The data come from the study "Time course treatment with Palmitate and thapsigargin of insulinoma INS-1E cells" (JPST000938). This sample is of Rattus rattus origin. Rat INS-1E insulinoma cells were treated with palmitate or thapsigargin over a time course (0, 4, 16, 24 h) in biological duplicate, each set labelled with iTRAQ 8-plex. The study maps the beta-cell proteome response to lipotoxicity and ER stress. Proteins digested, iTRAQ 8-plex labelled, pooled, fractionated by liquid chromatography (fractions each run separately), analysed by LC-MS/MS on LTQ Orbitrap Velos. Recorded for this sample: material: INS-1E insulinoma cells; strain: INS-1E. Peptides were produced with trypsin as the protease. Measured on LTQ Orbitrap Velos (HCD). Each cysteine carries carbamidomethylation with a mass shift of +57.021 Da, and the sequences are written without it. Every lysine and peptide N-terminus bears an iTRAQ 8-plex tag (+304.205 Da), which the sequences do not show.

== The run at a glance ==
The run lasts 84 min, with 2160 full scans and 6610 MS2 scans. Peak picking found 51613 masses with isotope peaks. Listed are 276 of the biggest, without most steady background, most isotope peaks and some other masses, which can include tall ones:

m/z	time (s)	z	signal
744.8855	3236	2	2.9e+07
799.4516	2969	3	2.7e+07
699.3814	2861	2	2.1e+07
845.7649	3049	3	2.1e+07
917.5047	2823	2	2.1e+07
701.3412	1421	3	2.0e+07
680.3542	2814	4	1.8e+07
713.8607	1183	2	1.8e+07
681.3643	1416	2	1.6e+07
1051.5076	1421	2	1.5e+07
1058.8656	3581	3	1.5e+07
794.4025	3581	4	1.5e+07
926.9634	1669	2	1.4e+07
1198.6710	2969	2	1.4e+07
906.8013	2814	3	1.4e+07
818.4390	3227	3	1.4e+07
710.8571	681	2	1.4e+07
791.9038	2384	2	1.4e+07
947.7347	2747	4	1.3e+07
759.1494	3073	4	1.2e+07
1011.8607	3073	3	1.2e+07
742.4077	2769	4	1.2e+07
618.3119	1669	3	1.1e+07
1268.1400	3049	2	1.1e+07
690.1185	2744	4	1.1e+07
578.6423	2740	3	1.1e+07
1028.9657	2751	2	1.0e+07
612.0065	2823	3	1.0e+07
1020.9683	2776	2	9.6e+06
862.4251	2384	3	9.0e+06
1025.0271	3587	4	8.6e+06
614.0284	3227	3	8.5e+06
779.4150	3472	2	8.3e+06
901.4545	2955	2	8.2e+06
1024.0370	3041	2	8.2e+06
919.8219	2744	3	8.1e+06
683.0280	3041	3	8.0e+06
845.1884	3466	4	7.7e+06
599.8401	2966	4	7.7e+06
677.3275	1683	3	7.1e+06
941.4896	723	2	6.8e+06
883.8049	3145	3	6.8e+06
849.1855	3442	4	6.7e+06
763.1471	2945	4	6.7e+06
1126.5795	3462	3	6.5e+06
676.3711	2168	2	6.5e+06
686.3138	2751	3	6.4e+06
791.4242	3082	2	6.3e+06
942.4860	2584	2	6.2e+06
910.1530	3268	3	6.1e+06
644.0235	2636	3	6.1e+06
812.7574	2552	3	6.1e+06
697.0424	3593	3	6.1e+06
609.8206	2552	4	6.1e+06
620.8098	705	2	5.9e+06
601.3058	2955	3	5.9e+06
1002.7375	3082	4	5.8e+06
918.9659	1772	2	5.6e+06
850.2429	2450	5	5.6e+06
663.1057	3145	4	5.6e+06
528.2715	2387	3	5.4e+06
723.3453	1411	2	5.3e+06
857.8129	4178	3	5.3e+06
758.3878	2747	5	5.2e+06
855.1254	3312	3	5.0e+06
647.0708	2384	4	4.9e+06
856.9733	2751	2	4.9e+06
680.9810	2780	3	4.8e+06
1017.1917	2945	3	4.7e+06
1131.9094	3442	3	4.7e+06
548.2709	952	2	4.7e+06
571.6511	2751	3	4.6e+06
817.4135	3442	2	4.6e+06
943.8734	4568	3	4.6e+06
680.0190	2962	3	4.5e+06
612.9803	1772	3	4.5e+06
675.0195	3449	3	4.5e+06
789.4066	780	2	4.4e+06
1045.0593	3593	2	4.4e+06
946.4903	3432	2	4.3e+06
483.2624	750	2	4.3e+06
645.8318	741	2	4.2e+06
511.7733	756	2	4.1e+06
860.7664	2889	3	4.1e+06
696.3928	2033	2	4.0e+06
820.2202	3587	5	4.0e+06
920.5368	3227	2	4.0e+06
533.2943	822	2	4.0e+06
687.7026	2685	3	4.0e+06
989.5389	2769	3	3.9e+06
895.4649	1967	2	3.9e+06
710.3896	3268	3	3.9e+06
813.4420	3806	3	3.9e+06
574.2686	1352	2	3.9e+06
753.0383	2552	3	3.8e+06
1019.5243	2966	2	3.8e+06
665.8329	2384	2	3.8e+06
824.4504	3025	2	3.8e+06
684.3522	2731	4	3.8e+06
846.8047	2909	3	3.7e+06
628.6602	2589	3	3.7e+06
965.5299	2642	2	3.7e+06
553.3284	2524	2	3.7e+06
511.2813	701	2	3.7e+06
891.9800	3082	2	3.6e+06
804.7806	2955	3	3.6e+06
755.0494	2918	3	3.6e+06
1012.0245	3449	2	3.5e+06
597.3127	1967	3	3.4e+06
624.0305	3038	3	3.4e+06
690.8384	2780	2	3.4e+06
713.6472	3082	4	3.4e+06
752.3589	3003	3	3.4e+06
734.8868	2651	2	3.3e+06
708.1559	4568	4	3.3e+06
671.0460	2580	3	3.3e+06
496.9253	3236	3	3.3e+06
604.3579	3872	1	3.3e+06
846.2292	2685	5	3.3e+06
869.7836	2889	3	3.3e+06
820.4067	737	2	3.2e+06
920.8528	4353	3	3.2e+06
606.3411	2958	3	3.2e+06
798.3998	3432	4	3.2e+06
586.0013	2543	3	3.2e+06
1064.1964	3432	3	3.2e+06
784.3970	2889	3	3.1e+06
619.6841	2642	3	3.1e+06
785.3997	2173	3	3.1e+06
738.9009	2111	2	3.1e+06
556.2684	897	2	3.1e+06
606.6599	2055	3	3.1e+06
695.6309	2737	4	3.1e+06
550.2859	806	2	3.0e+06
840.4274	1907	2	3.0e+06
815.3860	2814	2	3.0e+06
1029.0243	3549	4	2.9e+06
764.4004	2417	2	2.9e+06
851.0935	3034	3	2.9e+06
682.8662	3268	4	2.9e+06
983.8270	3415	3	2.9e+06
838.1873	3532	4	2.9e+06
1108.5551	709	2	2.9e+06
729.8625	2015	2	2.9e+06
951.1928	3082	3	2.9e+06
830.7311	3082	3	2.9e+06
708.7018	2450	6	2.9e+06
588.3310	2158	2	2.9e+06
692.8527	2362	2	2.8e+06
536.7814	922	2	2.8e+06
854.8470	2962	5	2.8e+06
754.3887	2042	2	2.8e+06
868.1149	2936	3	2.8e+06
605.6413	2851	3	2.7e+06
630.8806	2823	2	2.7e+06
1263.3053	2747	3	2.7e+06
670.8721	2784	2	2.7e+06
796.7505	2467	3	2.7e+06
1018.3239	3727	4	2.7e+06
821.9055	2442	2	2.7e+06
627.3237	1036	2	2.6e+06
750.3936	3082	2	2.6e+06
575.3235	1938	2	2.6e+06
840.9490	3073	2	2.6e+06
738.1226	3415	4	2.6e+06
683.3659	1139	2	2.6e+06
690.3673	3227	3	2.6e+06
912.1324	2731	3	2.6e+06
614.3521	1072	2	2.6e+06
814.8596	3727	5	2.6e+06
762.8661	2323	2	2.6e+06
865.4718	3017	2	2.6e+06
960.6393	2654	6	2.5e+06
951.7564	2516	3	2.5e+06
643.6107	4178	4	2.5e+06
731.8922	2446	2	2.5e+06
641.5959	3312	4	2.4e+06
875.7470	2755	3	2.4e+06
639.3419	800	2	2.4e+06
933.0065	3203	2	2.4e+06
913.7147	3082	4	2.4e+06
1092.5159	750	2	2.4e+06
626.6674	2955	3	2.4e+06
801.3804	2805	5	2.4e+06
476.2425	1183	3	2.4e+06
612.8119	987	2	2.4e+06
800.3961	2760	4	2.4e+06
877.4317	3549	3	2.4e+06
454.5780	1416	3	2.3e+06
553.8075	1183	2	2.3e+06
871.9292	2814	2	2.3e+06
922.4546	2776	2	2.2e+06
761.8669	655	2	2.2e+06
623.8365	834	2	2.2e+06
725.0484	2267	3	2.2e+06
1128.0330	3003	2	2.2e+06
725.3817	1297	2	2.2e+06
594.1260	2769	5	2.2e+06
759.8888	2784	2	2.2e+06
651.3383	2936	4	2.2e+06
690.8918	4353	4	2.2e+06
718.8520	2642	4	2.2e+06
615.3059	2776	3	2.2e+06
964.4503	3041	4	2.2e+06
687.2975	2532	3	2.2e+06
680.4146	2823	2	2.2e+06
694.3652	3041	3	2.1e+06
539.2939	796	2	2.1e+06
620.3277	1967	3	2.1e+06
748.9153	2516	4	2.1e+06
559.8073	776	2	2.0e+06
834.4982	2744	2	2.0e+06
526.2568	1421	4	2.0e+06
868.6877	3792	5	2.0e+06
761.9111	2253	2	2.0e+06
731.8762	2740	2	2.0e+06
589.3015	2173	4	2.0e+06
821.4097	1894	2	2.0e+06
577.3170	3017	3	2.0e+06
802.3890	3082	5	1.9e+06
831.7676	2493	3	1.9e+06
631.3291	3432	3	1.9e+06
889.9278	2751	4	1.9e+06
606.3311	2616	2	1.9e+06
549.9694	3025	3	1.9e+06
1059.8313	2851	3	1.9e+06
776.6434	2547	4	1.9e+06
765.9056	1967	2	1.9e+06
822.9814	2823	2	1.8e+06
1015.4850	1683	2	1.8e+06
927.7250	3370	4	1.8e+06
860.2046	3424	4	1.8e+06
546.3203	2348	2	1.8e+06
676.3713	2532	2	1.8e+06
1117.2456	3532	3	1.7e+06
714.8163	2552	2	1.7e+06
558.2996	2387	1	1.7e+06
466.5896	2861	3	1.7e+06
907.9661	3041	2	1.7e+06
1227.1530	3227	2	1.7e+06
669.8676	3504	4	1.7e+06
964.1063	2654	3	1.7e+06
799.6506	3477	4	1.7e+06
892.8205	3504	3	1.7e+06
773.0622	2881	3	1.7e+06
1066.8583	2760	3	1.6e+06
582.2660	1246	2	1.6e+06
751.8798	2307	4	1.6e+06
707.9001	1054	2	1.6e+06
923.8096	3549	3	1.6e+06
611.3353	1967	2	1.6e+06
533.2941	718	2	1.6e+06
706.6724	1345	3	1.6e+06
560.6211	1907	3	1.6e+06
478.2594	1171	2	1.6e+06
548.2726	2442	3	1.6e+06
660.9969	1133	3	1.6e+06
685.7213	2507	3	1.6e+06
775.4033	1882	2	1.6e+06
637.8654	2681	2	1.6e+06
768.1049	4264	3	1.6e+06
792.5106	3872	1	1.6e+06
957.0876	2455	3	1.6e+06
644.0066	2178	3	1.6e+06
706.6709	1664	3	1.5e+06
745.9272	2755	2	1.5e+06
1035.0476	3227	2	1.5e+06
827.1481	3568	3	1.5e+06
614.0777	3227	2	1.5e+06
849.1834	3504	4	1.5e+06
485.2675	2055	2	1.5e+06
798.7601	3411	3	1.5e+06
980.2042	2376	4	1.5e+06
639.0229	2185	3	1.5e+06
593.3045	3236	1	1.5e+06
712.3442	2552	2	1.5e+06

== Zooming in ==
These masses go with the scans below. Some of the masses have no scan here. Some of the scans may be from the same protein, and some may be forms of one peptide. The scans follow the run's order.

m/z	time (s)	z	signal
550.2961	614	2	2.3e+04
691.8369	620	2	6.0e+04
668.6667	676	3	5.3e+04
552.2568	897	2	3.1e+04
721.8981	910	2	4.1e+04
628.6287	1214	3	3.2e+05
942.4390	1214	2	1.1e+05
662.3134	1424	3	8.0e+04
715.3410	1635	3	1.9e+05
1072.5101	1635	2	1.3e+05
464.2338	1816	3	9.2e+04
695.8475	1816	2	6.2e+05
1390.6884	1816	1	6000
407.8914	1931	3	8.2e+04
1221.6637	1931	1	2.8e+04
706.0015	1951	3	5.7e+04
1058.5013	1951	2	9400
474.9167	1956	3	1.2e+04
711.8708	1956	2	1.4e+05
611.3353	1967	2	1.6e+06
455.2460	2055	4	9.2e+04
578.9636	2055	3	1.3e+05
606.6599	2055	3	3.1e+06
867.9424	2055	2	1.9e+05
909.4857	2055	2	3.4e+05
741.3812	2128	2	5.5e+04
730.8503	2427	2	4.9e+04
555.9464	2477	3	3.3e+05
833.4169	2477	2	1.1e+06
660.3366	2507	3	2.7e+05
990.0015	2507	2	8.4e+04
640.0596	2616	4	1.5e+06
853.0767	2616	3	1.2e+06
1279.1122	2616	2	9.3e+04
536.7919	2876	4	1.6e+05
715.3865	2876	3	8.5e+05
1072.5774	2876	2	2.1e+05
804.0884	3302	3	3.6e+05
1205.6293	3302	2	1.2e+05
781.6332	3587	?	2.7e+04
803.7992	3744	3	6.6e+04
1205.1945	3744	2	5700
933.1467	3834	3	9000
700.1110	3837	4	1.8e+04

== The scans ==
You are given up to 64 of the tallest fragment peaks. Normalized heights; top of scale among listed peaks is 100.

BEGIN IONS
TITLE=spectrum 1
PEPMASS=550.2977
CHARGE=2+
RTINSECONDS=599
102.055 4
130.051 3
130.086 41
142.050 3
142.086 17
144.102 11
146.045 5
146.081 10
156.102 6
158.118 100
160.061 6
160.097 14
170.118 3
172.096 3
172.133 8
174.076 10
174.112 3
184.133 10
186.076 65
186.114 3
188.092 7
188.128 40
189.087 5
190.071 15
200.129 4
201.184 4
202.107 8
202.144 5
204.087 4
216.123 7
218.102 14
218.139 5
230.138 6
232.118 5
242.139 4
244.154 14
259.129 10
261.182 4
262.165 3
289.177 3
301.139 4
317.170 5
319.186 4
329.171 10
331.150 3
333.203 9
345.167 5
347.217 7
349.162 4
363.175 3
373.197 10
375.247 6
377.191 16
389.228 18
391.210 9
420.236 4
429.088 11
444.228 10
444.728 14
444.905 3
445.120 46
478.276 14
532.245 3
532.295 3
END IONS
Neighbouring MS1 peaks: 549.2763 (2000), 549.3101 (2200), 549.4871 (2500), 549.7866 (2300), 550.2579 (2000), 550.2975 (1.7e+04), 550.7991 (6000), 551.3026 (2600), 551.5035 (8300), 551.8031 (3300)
Assignments: no assignments
Best candidate: no reliable match

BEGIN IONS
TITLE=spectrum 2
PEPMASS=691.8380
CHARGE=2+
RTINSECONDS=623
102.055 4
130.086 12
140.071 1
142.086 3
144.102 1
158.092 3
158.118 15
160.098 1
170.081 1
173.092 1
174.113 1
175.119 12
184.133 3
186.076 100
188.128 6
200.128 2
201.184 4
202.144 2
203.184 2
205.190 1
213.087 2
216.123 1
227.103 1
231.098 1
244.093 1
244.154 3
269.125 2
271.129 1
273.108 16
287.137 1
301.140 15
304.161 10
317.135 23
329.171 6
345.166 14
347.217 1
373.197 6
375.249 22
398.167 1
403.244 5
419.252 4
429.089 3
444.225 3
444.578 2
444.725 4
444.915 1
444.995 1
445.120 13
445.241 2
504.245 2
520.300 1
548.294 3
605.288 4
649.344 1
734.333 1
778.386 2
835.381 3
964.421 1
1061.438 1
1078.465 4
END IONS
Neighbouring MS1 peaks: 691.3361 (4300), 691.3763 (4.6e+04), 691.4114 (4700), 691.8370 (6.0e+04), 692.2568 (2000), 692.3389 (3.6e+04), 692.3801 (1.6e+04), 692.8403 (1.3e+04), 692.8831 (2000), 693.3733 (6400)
Assignments:
mz,ion
175.119,y1+
304.161,y2+
419.252,b1+
605.288,y5+
102.055,imm(E)
158.092,y1-NH3+
548.294,b2+
835.381,y7+
778.386,b4+
504.245,y4+
287.137,y2-NH3+
649.344,b3+
734.333,y6+
520.300,a2+
964.421,y8+
Best candidate: NETETAEER, good

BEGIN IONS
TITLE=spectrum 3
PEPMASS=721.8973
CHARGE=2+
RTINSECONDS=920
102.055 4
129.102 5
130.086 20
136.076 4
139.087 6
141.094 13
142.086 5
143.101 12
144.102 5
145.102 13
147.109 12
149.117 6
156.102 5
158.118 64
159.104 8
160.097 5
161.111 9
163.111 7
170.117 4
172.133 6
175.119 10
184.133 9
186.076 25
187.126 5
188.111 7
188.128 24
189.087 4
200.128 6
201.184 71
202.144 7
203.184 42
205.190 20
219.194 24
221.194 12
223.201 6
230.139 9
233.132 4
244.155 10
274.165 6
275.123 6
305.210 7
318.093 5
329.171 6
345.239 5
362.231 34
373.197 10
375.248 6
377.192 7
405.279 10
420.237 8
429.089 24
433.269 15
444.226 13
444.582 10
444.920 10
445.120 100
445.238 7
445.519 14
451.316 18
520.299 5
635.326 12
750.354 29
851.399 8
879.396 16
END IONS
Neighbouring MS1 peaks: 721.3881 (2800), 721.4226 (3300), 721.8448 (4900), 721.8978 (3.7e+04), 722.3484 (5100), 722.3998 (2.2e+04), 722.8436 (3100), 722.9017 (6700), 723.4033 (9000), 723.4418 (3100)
Assignments:
mz,ion
362.231,b1+
750.354,b5+
451.316,y1+
879.396,b6+
433.269,b2+
635.326,b4+
405.279,a2+
851.399,a6+
305.210,cleaved tag
520.299,b3+
102.055,imm(E)
Best candidate: GASDDEIK, firm

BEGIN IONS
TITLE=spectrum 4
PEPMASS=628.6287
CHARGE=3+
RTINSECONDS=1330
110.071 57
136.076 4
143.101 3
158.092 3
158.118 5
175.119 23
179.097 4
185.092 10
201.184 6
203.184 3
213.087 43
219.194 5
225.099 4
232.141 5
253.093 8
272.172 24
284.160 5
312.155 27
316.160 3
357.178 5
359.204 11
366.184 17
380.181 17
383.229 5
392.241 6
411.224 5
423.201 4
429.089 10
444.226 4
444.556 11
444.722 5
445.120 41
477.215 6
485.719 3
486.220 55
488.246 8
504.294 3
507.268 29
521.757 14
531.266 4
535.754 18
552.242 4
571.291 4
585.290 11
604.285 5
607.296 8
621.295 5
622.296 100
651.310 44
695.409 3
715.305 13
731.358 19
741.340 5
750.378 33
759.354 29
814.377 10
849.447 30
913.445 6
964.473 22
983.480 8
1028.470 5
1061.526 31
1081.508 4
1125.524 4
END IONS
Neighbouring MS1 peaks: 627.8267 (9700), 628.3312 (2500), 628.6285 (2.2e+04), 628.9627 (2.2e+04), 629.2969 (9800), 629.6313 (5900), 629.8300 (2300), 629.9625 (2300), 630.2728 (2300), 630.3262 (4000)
Assignments:
mz,ion
622.296,b3+
110.071,imm(H)
486.220,b6++
651.310,y5-CH4SO+
213.087,PD internal
750.378,y6-CH4SO+
1061.526,y9-CH4SO+
849.447,y7-CH4SO+
507.268,b2+
759.354,b4+
312.155,PDV internal
175.119,y1+
964.473,y8-CH4SO+
731.358,a4+
535.754,b7++
380.181,b4++
715.305,y5+
359.204,y3-CH4SO+
585.290,b8++
185.092,PD-CO internal
814.377,y6+
607.296,prec-CH4SO+++
488.246,y4-CH4SO+
253.093,DH internal
913.445,y7+
392.241,b1+
477.215,b6-H2O++
411.224,PDVV internal
1028.470,y8+
741.340,b4-H2O+
604.285,b3-H2O+
552.242,y4+
225.099,DH-CO internal
136.076,imm(Y)
1125.524,y9+
423.201,y3+
158.092,y1-NH3+
Best candidate: SDDHPDVVYETM[Oxidation]R, firm

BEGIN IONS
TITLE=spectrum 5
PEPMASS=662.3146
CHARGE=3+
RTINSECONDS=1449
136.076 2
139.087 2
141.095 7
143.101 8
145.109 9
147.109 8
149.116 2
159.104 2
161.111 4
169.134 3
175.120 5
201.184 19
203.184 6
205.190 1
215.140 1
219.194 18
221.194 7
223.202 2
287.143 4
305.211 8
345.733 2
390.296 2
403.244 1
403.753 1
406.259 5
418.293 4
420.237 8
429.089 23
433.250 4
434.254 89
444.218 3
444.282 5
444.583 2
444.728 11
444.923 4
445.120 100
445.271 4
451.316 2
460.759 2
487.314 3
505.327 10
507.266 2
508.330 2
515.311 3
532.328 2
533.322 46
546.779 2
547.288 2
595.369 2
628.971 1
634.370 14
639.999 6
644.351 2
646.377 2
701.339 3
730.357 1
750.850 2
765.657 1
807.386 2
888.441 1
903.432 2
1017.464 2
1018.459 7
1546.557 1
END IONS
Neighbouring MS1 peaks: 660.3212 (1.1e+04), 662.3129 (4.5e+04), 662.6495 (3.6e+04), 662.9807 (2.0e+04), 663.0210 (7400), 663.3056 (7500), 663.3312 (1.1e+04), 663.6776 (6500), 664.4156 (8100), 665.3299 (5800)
Assignments: no assignments
Best candidate: not identified

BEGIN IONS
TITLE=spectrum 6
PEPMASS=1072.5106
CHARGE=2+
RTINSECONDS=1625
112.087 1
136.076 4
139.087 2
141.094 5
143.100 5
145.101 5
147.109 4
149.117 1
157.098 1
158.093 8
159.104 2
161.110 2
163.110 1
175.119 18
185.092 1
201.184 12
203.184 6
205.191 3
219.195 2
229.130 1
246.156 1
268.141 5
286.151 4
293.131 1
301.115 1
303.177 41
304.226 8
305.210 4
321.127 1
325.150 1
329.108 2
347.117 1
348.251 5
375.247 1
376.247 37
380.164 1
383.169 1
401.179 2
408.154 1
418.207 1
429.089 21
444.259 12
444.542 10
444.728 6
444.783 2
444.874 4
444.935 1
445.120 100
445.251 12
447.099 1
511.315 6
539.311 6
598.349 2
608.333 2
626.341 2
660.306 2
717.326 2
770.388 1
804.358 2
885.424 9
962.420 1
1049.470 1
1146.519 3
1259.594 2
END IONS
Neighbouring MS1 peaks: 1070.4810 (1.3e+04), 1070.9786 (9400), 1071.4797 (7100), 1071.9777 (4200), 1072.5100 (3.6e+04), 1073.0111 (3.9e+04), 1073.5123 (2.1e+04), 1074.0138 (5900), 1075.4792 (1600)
Assignments:
mz,ion
303.177,y3+
376.247,b1+
175.119,y1+
885.424,b6+
158.093,y1-NH3+
539.311,b2+
511.315,a2+
348.251,a1+
286.151,y3-NH3+
305.210,cleaved tag
136.076,imm(Y)
1146.519,y14+
717.326,y9+
1259.594,y15+
401.179,y4-NH3+
626.341,b3+
598.349,a3+
660.306,y8+
804.358,y10+
608.333,b3-H2O+
229.130,y2-NH3+
418.207,y4+
347.117,SGSD internal
112.087,imm(R-NH3)
770.388,b5+
962.420,y12+
301.115,GGAD internal
1049.470,y13+
246.156,y2+
Best candidate: AYSGSDLPSGTSGGGGADGAR, firm

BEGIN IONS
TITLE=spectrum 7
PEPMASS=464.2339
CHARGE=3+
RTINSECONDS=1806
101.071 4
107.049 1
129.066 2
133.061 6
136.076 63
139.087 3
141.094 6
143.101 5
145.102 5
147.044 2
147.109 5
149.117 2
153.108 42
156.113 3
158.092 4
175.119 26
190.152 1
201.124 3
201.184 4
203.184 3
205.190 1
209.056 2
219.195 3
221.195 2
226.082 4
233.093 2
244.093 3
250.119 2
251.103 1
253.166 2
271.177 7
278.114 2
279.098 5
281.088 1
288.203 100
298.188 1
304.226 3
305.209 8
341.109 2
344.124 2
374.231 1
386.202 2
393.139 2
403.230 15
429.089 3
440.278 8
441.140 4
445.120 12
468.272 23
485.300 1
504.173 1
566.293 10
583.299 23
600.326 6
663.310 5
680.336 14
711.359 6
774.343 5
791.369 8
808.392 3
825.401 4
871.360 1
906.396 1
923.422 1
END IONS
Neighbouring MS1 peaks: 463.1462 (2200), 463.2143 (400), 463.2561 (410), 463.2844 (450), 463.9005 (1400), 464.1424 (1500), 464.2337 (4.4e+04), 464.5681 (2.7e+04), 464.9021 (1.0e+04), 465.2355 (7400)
Assignments:
mz,ion
288.203,y2+
136.076,imm(Y)
175.119,y1+
468.272,b1+
583.299,b2+
403.230,y3+
680.336,y5+
566.293,y4+
440.278,a1+
791.369,y6-NH3+
305.209,cleaved tag
271.177,y2-NH3+
711.359,b3+
663.310,y5-NH3+
279.098,YD internal
158.092,y1-NH3+
101.071,imm(Q)
825.401,b4+
244.093,DQ internal
808.392,y6+
278.114,NY internal
386.202,y3-NH3+
250.119,NY-CO internal
393.139,NYD internal
251.103,YD-CO internal
923.422,y7+
906.396,y7-NH3+
Best candidate: YDQNYDIR, firm

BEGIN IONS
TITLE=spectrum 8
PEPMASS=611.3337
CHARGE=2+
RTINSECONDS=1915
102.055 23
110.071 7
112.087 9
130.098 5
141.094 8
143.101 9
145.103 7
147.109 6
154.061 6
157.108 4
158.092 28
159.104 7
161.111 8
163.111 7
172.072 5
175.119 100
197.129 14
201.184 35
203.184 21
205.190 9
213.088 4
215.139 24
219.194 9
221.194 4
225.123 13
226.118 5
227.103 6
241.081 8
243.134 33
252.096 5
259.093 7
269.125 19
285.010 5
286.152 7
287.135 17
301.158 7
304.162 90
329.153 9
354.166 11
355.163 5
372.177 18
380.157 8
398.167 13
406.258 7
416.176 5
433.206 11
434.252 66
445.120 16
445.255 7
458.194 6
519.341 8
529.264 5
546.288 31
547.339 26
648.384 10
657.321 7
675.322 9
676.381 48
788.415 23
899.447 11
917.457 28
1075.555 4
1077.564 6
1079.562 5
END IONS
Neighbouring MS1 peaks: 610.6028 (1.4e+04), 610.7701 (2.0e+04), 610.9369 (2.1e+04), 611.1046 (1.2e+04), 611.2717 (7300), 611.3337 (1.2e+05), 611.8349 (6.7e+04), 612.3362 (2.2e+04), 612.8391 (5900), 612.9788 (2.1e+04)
Assignments:
mz,ion
175.119,y1+
304.162,y2+
434.252,b1+
676.381,b3+
243.134,LE internal
546.288,y4+
158.092,y1-NH3+
547.339,b2+
215.139,LE-CO internal
102.055,imm(E)
788.415,y6+
372.177,EIE internal
287.135,y2-NH3+
225.123,LE-H2O internal
354.166,EIE-H2O internal
433.206,y3+
648.384,a3+
112.087,imm(R-NH3)
519.341,a2+
241.081,EE-H2O internal
259.093,EE internal
406.258,a1+
286.152,y2-H2O+
657.321,y5-H2O+
416.176,y3-NH3+
355.163,EIE-H2O internal iso1
529.264,y4-NH3+
157.108,y1-H2O+
Best candidate: ELEIEER, firm

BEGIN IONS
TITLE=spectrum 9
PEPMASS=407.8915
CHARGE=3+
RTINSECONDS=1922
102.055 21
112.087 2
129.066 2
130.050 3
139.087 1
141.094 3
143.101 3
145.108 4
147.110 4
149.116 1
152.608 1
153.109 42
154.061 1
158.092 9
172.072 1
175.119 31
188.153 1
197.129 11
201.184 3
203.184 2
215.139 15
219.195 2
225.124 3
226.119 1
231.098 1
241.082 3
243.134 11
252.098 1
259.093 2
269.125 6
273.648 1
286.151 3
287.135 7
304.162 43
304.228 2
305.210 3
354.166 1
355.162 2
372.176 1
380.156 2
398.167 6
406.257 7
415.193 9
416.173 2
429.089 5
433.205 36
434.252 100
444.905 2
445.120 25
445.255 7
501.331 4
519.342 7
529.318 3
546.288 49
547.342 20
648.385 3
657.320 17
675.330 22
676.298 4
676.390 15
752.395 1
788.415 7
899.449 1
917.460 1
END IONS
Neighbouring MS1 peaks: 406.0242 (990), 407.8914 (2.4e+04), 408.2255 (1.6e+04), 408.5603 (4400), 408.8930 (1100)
The same neutral mass as scan 8, in a different charge state and at about the same time. The peaks in common include scan 8's b1+, b2+, y1+, y2+, y3+, y4+ and y6+.
Assignments:
mz,ion
434.252,b1+
546.288,y4+
304.162,y2+
433.205,y3+
175.119,y1+
675.330,y5+
102.055,imm(E)
547.342,b2+
657.320,y5-H2O+
215.139,LE-CO internal
243.134,LE internal
158.092,y1-NH3+
415.193,y3-H2O+
406.257,a1+
287.135,y2-NH3+
519.342,a2+
788.415,y6+
305.210,cleaved tag
648.385,a3+
286.151,y2-H2O+
241.082,EE-H2O internal
225.124,LE-H2O internal
416.173,y3-NH3+
259.093,EE internal
112.087,imm(R-NH3)
231.098,EE-CO internal
273.648,y4++
372.176,EIE internal
354.166,EIE-H2O internal
Best candidate: ELEIEER, firm

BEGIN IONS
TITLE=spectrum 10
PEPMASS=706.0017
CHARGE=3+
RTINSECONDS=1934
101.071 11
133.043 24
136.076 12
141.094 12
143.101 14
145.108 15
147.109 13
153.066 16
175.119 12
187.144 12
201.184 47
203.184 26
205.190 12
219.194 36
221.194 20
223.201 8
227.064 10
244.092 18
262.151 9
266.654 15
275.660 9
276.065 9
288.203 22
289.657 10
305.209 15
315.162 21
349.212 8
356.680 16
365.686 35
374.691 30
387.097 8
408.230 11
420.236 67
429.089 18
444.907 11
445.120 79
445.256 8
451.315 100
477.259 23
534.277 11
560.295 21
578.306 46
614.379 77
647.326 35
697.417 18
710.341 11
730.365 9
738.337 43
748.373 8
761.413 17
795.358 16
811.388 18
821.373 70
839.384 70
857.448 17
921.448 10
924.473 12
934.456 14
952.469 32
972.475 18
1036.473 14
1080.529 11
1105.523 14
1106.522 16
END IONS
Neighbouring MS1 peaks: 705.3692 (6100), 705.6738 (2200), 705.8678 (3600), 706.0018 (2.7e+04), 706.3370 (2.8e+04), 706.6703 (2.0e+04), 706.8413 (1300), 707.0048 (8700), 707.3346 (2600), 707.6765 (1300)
Assignments:
mz,ion
451.315,y1+
614.379,y2+
821.373,b5-H2O+
839.384,b5+
420.236,b1+
578.306,b3+
738.337,b4+
952.469,b6+
133.043,imm(C(cam))
477.259,b2+
560.295,b3-H2O+
972.475,y5-CH4SO+
697.417,y3-CH4SO+
811.388,a5+
244.092,QD internal
761.413,y3+
857.448,y4-CH4SO+
305.209,cleaved tag
1036.473,y5+
934.456,b6-H2O+
136.076,imm(Y)
924.473,a6+
1080.529,b7+
101.071,imm(Q)
710.341,a4+
921.448,y4+
276.065,DC internal
Best candidate: DGTCTLQDCM[Oxidation]YK, firm

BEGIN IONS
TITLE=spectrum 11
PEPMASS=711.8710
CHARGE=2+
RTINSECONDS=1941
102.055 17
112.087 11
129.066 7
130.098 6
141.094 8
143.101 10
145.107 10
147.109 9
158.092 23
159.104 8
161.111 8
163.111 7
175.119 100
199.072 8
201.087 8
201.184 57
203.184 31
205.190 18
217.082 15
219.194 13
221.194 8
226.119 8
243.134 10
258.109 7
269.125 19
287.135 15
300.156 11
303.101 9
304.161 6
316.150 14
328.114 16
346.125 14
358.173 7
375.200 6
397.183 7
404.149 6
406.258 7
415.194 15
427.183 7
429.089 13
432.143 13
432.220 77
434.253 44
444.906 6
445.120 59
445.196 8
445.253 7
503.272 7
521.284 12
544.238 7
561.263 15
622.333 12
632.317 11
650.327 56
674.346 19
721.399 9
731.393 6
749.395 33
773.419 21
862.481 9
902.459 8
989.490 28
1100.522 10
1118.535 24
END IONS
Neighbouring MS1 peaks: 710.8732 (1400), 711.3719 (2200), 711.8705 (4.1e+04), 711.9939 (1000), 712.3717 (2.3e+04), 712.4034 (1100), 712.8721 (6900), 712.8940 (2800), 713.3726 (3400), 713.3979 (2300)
Assignments:
mz,ion
175.119,y1+
432.220,y4+
650.327,b3+
434.253,b1+
749.395,b4+
989.490,y9+
158.092,y1-NH3+
773.419,y7+
674.346,y6+
102.055,imm(E)
415.194,y4-NH3+
217.082,SE internal
561.263,y5+
287.135,y2-NH3+
316.150,SEV internal
521.284,b2+
622.333,a3+
632.317,b3-H2O+
112.087,imm(R-NH3)
300.156,LEG internal
243.134,LE internal
862.481,b5+
721.399,a4+
201.087,AE internal
902.459,y8+
199.072,SE-H2O internal
258.109,EGA internal
503.272,b2-H2O+
129.066,GA internal
406.258,a1+
544.238,y5-NH3+
358.173,y3-NH3+
304.161,y2+
375.200,y3+
731.393,b4-H2O+
Best candidate: ESEVLEGAER, firm

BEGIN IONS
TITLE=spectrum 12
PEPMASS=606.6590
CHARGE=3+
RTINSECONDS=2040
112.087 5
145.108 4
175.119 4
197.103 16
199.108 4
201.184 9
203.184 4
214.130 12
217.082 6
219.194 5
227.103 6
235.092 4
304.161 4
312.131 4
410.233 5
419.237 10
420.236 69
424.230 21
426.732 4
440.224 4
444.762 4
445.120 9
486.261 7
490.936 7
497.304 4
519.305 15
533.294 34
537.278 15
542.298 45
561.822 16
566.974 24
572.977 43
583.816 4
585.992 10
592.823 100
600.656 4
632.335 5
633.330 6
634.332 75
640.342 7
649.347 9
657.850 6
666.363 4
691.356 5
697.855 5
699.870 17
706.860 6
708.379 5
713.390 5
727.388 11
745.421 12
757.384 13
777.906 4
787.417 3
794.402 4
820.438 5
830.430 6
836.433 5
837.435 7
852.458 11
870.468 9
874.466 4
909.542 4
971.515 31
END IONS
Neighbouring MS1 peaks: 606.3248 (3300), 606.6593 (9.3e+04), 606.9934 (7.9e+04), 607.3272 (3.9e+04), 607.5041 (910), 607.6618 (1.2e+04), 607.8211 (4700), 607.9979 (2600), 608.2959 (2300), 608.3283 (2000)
Assignments:
mz,ion
592.823,y10++
634.332,b3+
420.236,b1+
971.515,y8+
424.230,b5++
699.870,y12++
519.305,b2+
537.278,b7++
214.130,GR internal
745.421,y6+
486.261,y8++
830.430,b5-NH3+
657.850,b9++
227.103,PE internal
217.082,y2-H2O+
691.356,b4+
632.335,y5+
112.087,imm(R-NH3)
583.816,y10-H2O++
874.466,y7+
600.656,prec-H2O+++
440.224,GRPE internal
235.092,y2+
199.108,PE-CO internal
Best candidate: DVDGRPEIQRLDT, firm

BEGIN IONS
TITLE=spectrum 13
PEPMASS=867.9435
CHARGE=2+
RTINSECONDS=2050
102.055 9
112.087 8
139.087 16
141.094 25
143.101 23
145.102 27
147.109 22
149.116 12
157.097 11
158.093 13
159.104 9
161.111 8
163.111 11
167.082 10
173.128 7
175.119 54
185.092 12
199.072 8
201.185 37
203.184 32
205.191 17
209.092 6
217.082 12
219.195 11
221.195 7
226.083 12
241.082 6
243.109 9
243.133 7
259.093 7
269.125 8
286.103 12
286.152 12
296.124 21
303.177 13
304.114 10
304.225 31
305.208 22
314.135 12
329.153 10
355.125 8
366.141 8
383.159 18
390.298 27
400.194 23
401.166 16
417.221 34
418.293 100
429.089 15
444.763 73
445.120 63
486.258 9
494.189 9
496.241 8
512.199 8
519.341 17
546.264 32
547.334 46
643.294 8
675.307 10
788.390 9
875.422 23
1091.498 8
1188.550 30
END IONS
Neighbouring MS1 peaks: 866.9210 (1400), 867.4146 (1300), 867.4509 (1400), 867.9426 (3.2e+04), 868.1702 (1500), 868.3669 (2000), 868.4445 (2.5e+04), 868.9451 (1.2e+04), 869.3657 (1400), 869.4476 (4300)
Assignments:
mz,ion
418.293,b1+
175.119,y1+
547.334,b2+
417.221,y3+
546.264,y4+
1188.550,y10+
390.298,a1+
875.422,y7+
400.194,y3-NH3+
305.208,cleaved tag
296.124,EPS-H2O internal
519.341,a2+
401.166,PSES internal
158.093,y1-NH3+
303.177,y2+
286.103,SES-H2O internal
286.152,y2-NH3+
314.135,EPS internal
675.307,y5+
304.114,SES internal
102.055,imm(E)
788.390,y6+
112.087,imm(R-NH3)
643.294,PSESLE internal
1091.498,y9+
Best candidate: LEPSESLEENQR, firm

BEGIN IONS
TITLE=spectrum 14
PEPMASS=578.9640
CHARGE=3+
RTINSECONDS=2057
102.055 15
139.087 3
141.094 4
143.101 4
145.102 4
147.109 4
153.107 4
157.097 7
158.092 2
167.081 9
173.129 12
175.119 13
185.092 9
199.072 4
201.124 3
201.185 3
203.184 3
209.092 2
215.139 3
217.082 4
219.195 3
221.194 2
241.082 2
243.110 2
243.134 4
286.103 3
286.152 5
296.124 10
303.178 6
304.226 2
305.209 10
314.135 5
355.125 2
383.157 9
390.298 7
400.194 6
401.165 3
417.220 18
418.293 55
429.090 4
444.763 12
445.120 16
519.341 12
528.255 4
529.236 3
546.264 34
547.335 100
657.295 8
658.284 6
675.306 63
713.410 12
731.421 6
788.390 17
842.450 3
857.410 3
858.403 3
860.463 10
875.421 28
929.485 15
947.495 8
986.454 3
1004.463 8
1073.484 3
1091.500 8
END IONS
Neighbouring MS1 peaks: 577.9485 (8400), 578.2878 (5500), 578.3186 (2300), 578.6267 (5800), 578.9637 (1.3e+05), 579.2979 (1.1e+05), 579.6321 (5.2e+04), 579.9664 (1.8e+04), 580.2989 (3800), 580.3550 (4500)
The same neutral mass as scan 13, at another charge and at about the same time. Recurring here: that scan's y1+, y2+, y3+, y4+, y5+, y6+, y7+ and y9+.
Assignments:
mz,ion
547.335,b2+
675.306,y5+
418.293,b1+
546.264,y4+
875.421,y7+
417.220,y3+
788.390,y6+
102.055,imm(E)
929.485,b6-H2O+
175.119,y1+
519.341,a2+
173.129,SL-CO internal
713.410,b4-H2O+
296.124,EPS-H2O internal
305.209,cleaved tag
860.463,b5+
167.081,PS-H2O internal
185.092,PS internal
657.295,y5-H2O+
1004.463,y8+
1091.500,y9+
947.495,b6+
157.097,PS-CO internal
390.298,a1+
658.284,y5-NH3+
731.421,b4+
400.194,y3-NH3+
303.178,y2+
286.152,y2-NH3+
314.135,EPS internal
199.072,SE-H2O internal
528.255,y4-H2O+
217.082,SE internal
243.134,LE internal
201.124,SL internal
986.454,y8-H2O+
858.403,y7-NH3+
401.165,PSES internal
857.410,y7-H2O+
529.236,y4-NH3+
1073.484,y9-H2O+
215.139,LE-CO internal
842.450,b5-H2O+
158.092,y1-NH3+
243.110,NQ internal
Best candidate: LEPSESLEENQR, firm

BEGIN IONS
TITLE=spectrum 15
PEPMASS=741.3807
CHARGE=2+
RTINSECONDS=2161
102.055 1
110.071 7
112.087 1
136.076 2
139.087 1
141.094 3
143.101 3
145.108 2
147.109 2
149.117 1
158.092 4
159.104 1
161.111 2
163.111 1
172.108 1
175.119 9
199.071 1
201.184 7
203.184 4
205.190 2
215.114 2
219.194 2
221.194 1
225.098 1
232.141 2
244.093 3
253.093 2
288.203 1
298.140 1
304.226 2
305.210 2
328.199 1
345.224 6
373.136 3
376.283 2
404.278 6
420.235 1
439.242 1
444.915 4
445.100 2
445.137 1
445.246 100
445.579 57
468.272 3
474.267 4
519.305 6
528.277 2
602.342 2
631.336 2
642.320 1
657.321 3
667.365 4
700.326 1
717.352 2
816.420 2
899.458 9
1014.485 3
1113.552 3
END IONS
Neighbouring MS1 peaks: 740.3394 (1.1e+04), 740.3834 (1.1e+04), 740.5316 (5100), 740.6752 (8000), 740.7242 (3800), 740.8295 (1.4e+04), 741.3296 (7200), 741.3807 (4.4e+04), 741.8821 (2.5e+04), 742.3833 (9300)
Assignments:
mz,ion
899.458,y8-CH4SO+
175.119,y1+
345.224,y3+
404.278,b1+
519.305,b2+
474.267,y4+
158.092,y1-NH3+
1014.485,y9-CH4SO+
602.342,b3-CH4SO+
232.141,y2+
215.114,y2-NH3+
816.420,y7+
376.283,a1+
717.352,y6+
305.210,cleaved tag
700.326,y6-NH3+
102.055,imm(E)
328.199,y3-NH3+
112.087,imm(R-NH3)
Best candidate: VDM[Oxidation]VNEEIGR, firm

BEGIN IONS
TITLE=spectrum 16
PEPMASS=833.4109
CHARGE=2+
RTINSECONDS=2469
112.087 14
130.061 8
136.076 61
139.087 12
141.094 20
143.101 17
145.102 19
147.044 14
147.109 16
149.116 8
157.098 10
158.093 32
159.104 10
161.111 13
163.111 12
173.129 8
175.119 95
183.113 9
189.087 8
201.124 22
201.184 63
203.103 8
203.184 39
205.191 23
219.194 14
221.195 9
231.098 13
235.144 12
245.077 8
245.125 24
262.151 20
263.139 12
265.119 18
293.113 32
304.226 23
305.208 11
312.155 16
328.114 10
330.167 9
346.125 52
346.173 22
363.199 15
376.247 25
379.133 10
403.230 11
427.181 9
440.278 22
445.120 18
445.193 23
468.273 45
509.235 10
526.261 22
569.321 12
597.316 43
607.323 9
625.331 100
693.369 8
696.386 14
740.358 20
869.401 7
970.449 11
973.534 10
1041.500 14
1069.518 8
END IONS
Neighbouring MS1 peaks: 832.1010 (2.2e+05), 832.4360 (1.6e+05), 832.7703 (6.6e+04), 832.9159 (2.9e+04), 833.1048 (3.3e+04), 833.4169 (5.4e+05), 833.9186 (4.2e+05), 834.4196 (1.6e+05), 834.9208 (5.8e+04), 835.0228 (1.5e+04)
Assignments:
mz,ion
625.331,y5+
175.119,y1+
136.076,imm(Y)
346.125,TED internal
468.273,b1+
597.316,b2+
158.093,y1-NH3+
245.125,y2-NH3+
445.193,VTED internal
526.261,y4+
201.124,VT internal
440.278,a1+
346.173,y3-NH3+
262.151,y2+
740.358,y6+
265.119,YT internal
312.155,EVT-H2O internal
363.199,y3+
112.087,imm(R-NH3)
696.386,b3+
1041.500,b6+
231.098,TE internal
569.321,a2+
263.139,VY internal
235.144,VY-CO internal
305.208,cleaved tag
970.449,y8+
509.235,y4-NH3+
328.114,TED-H2O internal
607.323,y5-H2O+
183.113,VT-H2O internal
330.167,EVT internal
189.087,TS internal
203.103,TE-CO internal
1069.518,y9+
173.129,VT-CO internal
245.077,ED internal
869.401,y7+
Best candidate: YEVTEDVYTSR, good

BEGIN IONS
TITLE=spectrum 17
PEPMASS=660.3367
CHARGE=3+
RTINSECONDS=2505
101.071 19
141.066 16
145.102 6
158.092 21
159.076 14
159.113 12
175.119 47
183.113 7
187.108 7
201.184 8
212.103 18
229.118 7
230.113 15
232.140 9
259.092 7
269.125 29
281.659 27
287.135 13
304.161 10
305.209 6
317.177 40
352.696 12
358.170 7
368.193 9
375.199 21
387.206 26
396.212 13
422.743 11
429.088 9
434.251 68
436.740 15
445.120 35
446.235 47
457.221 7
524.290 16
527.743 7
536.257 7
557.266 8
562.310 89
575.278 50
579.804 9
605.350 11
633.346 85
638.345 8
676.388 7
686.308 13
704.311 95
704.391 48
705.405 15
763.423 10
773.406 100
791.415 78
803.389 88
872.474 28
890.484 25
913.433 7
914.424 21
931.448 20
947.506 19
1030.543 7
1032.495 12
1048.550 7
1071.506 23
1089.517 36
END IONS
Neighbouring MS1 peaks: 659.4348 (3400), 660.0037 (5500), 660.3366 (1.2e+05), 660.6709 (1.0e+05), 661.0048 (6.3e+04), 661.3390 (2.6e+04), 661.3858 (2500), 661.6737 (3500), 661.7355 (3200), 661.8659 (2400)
Assignments:
mz,ion
704.311,y6+
562.310,b2+
803.389,y7+
633.346,b3+
791.415,b5+
434.251,b1+
575.278,y5+
704.391,b4+
446.235,y4+
175.119,y1+
1089.517,y10+
872.474,b6-H2O+
890.484,b6+
1071.506,y10-H2O+
158.092,y1-NH3+
375.199,y3+
914.424,y8-NH3+
931.448,y8+
101.071,imm(Q)
947.506,b7+
212.103,TQ-H2O internal
141.066,AS-H2O internal
705.405,b4+ iso1
230.113,TQ internal
159.076,AS internal
287.135,y2-NH3+
686.308,y6-H2O+
159.113,SV-CO internal
1032.495,y9+
605.350,a3+
304.161,y2+
763.423,a5+
557.266,y5-H2O+
676.388,a4+
1030.543,b8-H2O+
913.433,y8-H2O+
457.221,y8-H2O++
229.118,VE internal
259.092,EE internal
1048.550,b8+
187.108,SV internal
358.170,y3-NH3+
536.257,y10-H2O++
305.209,cleaved tag
Best candidate: EQAASVGTQVEEAAER, firm

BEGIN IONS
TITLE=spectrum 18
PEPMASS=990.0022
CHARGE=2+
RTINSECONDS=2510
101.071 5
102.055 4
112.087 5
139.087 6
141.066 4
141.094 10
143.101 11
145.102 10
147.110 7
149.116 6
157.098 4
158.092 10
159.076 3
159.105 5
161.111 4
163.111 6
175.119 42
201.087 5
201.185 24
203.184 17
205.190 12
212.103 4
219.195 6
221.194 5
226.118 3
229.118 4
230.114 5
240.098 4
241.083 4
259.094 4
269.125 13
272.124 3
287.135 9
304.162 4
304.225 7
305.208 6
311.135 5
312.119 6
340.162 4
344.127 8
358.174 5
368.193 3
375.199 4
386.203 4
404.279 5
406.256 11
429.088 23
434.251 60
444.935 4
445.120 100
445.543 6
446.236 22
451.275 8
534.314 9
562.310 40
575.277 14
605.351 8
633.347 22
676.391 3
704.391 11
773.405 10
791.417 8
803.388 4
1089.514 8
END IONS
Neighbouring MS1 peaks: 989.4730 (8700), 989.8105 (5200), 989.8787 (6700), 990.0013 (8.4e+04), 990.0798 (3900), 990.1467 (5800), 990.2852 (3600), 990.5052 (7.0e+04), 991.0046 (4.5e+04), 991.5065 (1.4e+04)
Same neutral mass as scan 17, at another charge and at about the same time. The peaks in common include scan 17's b5+, y1+, y2+, y3+, y4+, y5+, y7+ and y10+.
Assignments:
mz,ion
434.251,b1+
175.119,y1+
562.310,b2+
446.236,y4+
633.347,b3+
575.277,y5+
704.391,b4+
406.256,a1+
158.092,y1-NH3+
287.135,y2-NH3+
534.314,a2+
791.417,b5+
1089.514,y10+
605.351,a3+
305.208,cleaved tag
201.087,EA internal
101.071,imm(Q)
112.087,imm(R-NH3)
358.174,y3-NH3+
230.114,TQ internal
803.388,y7+
304.162,y2+
375.199,y3+
386.203,VGTQ internal
157.098,VG internal
102.055,imm(E)
259.094,EE internal
229.118,VE internal
141.066,AS-H2O internal
212.103,TQ-H2O internal
241.083,EE-H2O internal
272.124,EAA internal
676.391,a4+
159.076,AS internal
Best candidate: EQAASVGTQVEEAAER, firm

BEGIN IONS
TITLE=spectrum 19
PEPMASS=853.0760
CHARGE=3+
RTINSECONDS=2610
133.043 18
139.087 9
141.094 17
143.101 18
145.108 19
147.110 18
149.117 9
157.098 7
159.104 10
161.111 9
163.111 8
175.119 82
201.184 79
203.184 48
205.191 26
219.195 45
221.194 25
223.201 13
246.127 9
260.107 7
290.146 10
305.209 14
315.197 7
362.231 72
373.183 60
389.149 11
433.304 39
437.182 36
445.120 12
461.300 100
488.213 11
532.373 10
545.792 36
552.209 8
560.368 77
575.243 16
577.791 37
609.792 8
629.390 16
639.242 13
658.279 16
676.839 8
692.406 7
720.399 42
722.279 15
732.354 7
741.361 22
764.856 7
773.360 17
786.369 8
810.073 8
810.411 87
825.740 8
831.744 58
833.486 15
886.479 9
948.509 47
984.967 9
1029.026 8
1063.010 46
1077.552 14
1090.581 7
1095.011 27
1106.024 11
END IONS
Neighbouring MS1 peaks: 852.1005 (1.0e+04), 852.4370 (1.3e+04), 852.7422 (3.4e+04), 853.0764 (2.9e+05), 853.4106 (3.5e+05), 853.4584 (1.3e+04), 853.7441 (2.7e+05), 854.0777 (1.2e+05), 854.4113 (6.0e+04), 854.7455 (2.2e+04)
Assignments:
mz,ion
461.300,b2+
175.119,y1+
560.368,b3+
362.231,b1+
373.183,y3-CH4SO+
831.744,prec-CH4SO+++
948.509,b6+
720.399,b4+
433.304,a2+
577.791,y7-CH4SO++
437.182,y3+
133.043,imm(C(cam))
575.243,y5-CH4SO+
833.486,b5+
722.279,y6-CH4SO+
1077.552,b7+
305.209,cleaved tag
639.242,y5+
488.213,y4-CH4SO+
389.149,CID internal
532.373,a3+
290.146,y2+
886.479,b10++
609.792,y7++
552.209,y4+
692.406,a4+
Best candidate: GVVCIDEFDKM[Oxidation]SDM[Oxidation]DR, firm

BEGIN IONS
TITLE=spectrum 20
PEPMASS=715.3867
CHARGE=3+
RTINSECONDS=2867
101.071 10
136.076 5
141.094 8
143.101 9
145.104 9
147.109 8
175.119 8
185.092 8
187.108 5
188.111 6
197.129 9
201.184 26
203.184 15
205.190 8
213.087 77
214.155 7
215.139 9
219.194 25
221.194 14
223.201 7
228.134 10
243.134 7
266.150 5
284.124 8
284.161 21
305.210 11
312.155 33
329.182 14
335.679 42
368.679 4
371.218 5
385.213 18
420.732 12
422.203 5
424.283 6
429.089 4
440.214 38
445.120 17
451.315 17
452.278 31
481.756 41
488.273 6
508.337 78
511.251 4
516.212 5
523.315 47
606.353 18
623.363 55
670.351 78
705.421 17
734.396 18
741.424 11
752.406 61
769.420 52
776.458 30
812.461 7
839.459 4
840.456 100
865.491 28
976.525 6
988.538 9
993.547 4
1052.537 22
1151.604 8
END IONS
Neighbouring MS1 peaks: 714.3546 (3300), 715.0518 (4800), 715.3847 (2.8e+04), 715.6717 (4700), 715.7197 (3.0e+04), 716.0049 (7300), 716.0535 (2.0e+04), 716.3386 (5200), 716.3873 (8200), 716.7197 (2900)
Assignments:
mz,ion
840.456,b5+
670.351,b3+
508.337,y2+
213.087,PD internal
752.406,y4+
623.363,y3+
769.420,b4+
523.315,b2+
440.214,PDVQ internal
312.155,PDV internal
452.278,b1+
776.458,b5-CH4SO+
865.491,y5+
1052.537,b7+
606.353,b3-CH4SO+
734.396,y4-H2O+
451.315,y1+
705.421,b4-CH4SO+
741.424,a4+
305.210,cleaved tag
228.134,VQ internal
101.071,imm(Q)
988.538,b7-CH4SO+
215.139,IE-CO internal
1151.604,b8+
284.124,APD internal
185.092,PD-CO internal
812.461,a5+
243.134,IE internal
976.525,y6-NH3+
488.273,y6-H2O++
424.283,a1+
993.547,y6+
Best candidate: FAM[Oxidation]VAPDVQIEDGK, firm

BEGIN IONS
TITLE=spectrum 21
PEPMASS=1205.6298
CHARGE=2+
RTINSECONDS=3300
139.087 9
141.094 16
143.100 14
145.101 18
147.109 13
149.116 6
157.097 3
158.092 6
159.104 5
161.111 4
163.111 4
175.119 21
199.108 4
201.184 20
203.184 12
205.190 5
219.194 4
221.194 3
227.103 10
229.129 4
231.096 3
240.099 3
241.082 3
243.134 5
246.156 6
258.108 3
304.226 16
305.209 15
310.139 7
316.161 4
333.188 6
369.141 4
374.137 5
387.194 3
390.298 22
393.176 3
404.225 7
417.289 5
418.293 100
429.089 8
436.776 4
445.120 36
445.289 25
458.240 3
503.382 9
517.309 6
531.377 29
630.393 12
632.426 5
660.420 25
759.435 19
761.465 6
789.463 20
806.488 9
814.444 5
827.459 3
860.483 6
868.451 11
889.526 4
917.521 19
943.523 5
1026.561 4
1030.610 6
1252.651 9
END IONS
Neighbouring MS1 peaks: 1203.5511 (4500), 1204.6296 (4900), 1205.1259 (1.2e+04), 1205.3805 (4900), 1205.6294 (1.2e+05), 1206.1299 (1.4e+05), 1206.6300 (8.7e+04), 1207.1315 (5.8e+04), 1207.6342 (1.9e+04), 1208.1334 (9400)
Assignments:
mz,ion
418.293,b1+
531.377,b2+
660.420,b3+
390.298,a1+
175.119,y1+
789.463,b4+
917.521,b5+
759.435,y7+
305.209,cleaved tag
630.393,y6+
227.103,PE internal
503.382,a2+
404.225,y4+
246.156,y2+
1030.610,b6+
333.188,y3+
860.483,y8+
517.309,y5+
761.465,a4+
158.092,y1-NH3+
632.426,a3+
243.134,LE internal
943.523,y9-CH4SO+
374.137,PEM[Oxidation] internal
229.129,y2-NH3+
316.161,y3-NH3+
199.108,PE-CO internal
889.526,a5+
258.108,EQ internal
240.099,EQ-H2O internal
387.194,y4-NH3+
231.096,TE internal
Best candidate: LLEEQLPEM[Oxidation]M[Oxidation]TELLASAR, firm

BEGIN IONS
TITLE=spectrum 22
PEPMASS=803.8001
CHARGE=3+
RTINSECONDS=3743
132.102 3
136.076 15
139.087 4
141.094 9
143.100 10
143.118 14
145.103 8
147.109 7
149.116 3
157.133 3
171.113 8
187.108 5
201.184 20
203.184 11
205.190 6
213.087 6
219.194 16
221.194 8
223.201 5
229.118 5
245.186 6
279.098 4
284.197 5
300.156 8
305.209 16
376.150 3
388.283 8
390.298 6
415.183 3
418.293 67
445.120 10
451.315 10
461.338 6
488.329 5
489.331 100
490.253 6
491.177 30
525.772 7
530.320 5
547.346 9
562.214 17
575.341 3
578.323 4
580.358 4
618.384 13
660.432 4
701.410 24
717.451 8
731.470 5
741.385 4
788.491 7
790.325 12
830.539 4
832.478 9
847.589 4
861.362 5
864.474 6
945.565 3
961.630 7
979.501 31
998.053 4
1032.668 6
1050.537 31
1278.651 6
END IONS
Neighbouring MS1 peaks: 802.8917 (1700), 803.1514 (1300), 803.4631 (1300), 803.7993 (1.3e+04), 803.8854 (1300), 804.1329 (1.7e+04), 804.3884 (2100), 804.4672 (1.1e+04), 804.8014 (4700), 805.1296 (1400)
Assignments:
mz,ion
489.331,b2+
418.293,b1+
1050.537,b7+
979.501,b6+
491.177,PDYD internal
701.410,b4+
562.214,PDYDA internal
305.209,cleaved tag
136.076,imm(Y)
143.118,VA-CO internal
618.384,ANK internal
547.346,NK internal
717.451,VANK internal
171.113,VA internal
300.156,DAL internal
961.630,y6+
213.087,PD internal
864.474,b5+
1032.668,y7+
245.186,y2+
390.298,a1+
1278.651,b9+
461.338,a2+
229.118,LD internal
284.197,y3-H2O+
731.470,ANKI internal
998.053,b13++
660.432,NKI internal
847.589,y5+
279.098,DY internal
132.102,y1+
415.183,DALD internal
376.150,PDY internal
Best candidate: LAPDYDALDVANKIGII, firm

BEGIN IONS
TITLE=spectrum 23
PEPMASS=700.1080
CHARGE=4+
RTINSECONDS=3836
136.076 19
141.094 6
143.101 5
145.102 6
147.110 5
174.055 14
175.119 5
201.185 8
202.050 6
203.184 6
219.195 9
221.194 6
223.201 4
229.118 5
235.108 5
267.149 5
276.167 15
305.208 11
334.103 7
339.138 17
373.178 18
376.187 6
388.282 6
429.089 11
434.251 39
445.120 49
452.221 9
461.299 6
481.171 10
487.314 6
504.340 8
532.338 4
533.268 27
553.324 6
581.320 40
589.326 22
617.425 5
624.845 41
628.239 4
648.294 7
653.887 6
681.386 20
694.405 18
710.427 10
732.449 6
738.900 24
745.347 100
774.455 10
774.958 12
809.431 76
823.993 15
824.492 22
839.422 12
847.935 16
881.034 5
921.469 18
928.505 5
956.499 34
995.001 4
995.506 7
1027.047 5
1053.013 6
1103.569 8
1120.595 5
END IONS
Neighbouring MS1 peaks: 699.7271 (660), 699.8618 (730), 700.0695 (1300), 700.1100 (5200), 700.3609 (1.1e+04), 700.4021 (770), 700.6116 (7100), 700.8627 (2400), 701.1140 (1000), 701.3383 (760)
Assignments:
mz,ion
745.347,y6+
809.431,b4+
624.845,y8++
581.320,b2+
434.251,b1+
956.499,b5+
533.268,y4+
738.900,y10++
589.326,y7++
681.386,y9++
921.469,y12++
694.405,b3+
373.178,y6++
847.935,y11++
276.167,y2+
839.422,y11-NH3++
305.208,cleaved tag
481.171,FW[Dioxidation]D internal
1103.569,b6+
504.340,AK internal
334.103,W[Dioxidation]D internal
648.294,y5+
995.506,y13++ iso1
553.324,a2+
376.187,FLD internal
732.449,DIAK internal
175.119,y1+
928.505,a5+
229.118,LD internal
1027.047,b11++
617.425,IAK internal
628.239,DFFW[Dioxidation] internal
995.001,y13++
Best candidate: EFLDFFW[Dioxidation]DIAKPDQETR, good

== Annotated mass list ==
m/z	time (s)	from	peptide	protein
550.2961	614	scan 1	unknown	-
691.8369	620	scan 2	NETETAEER	Golgb1
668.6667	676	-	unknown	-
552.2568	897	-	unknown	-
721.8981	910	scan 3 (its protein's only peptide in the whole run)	GASDDEIK	DnaJ (Hsp40) homolog, subfamily B, member 1 (Predicted), isoform CRA_a (A6IYD8) (rests on one peptide)
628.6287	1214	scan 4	SDDHPDVVYETM[Oxidation]R	Appl1
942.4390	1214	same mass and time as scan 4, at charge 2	SDDHPDVVYETM[Oxidation]R	Appl1
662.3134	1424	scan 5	unknown	-
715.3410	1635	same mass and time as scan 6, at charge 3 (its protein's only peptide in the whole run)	AYSGSDLPSGTSGGGGADGAR	Znrf2 (rests on one peptide)
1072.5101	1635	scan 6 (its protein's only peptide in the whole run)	AYSGSDLPSGTSGGGGADGAR	Znrf2 (rests on one peptide)
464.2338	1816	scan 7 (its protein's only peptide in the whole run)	YDQNYDIR	Ap3b2 (rests on one peptide)
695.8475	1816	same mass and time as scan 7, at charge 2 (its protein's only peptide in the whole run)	YDQNYDIR	Ap3b2 (rests on one peptide)
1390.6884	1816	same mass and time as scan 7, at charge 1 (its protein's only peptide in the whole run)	YDQNYDIR	Ap3b2 (rests on one peptide)
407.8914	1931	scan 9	ELEIEER	Eif3a
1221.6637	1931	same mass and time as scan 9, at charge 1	ELEIEER	Eif3a
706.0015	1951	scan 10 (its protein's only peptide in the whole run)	DGTCTLQDCM[Oxidation]YK	Ell (rests on one peptide)
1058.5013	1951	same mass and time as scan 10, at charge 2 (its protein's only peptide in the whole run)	DGTCTLQDCM[Oxidation]YK	Ell (rests on one peptide)
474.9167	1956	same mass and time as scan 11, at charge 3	ESEVLEGAER	Golgb1
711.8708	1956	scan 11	ESEVLEGAER	Golgb1
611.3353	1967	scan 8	ELEIEER	Eif3a
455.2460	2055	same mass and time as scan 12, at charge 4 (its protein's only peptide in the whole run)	DVDGRPEIQRLDT	Cmtm4 (rests on one peptide)
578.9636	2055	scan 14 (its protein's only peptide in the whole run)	LEPSESLEENQR	Nf1 (rests on one peptide)
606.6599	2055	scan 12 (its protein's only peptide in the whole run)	DVDGRPEIQRLDT	Cmtm4 (rests on one peptide)
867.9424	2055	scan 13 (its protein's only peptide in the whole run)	LEPSESLEENQR	Nf1 (rests on one peptide)
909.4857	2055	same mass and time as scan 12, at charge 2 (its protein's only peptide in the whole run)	DVDGRPEIQRLDT	Cmtm4 (rests on one peptide)
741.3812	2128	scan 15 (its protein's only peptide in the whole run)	VDM[Oxidation]VNEEIGR	Efl1 (rests on one peptide)
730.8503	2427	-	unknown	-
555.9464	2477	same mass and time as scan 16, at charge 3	YEVTEDVYTSR	Appl1
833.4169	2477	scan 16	YEVTEDVYTSR	Appl1
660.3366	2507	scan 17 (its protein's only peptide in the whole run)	EQAASVGTQVEEAAER	Trim56 (rests on one peptide)
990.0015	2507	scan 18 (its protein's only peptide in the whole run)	EQAASVGTQVEEAAER	Trim56 (rests on one peptide)
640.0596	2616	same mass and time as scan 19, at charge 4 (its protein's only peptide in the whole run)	GVVCIDEFDKM[Oxidation]SDM[Oxidation]DR	Mcm3 (rests on one peptide)
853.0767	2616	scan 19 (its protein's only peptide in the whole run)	GVVCIDEFDKM[Oxidation]SDM[Oxidation]DR	Mcm3 (rests on one peptide)
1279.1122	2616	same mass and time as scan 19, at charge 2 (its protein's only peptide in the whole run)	GVVCIDEFDKM[Oxidation]SDM[Oxidation]DR	Mcm3 (rests on one peptide)
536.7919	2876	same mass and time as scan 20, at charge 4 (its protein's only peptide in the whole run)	FAM[Oxidation]VAPDVQIEDGK	Uba2 (rests on one peptide)
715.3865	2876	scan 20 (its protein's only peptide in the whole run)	FAM[Oxidation]VAPDVQIEDGK	Uba2 (rests on one peptide)
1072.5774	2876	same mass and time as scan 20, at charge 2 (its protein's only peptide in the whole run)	FAM[Oxidation]VAPDVQIEDGK	Uba2 (rests on one peptide)
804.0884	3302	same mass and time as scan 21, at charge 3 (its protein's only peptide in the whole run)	LLEEQLPEM[Oxidation]M[Oxidation]TELLASAR	Ctif (rests on one peptide)
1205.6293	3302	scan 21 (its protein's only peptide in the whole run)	LLEEQLPEM[Oxidation]M[Oxidation]TELLASAR	Ctif (rests on one peptide)
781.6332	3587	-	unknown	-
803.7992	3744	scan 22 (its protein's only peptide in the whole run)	LAPDYDALDVANKIGII	Rpl23a (rests on one peptide)
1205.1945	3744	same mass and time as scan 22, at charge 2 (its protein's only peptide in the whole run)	LAPDYDALDVANKIGII	Rpl23a (rests on one peptide)
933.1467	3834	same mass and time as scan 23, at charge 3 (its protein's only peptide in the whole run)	EFLDFFW[Dioxidation]DIAKPDQETR	Mybbp1a (rests on one peptide)
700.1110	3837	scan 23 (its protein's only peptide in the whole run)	EFLDFFW[Dioxidation]DIAKPDQETR	Mybbp1a (rests on one peptide)

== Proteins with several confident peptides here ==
- Scans 2 and 11: 2 peptides of Golgin B1 (Golgb1, G3V6A8, Rattus norvegicus). These scans cover residues 836-845 and 2666-2674 of its 3228 residues.
- Scans 4 and 16: 2 peptides of Adaptor protein, phosphotyrosine interacting with PH domain and leucine zipper 1 (Appl1, A0ABK0M7T7, Rattus norvegicus). These scans cover residues 161-171 and 526-538 of its 720 residues.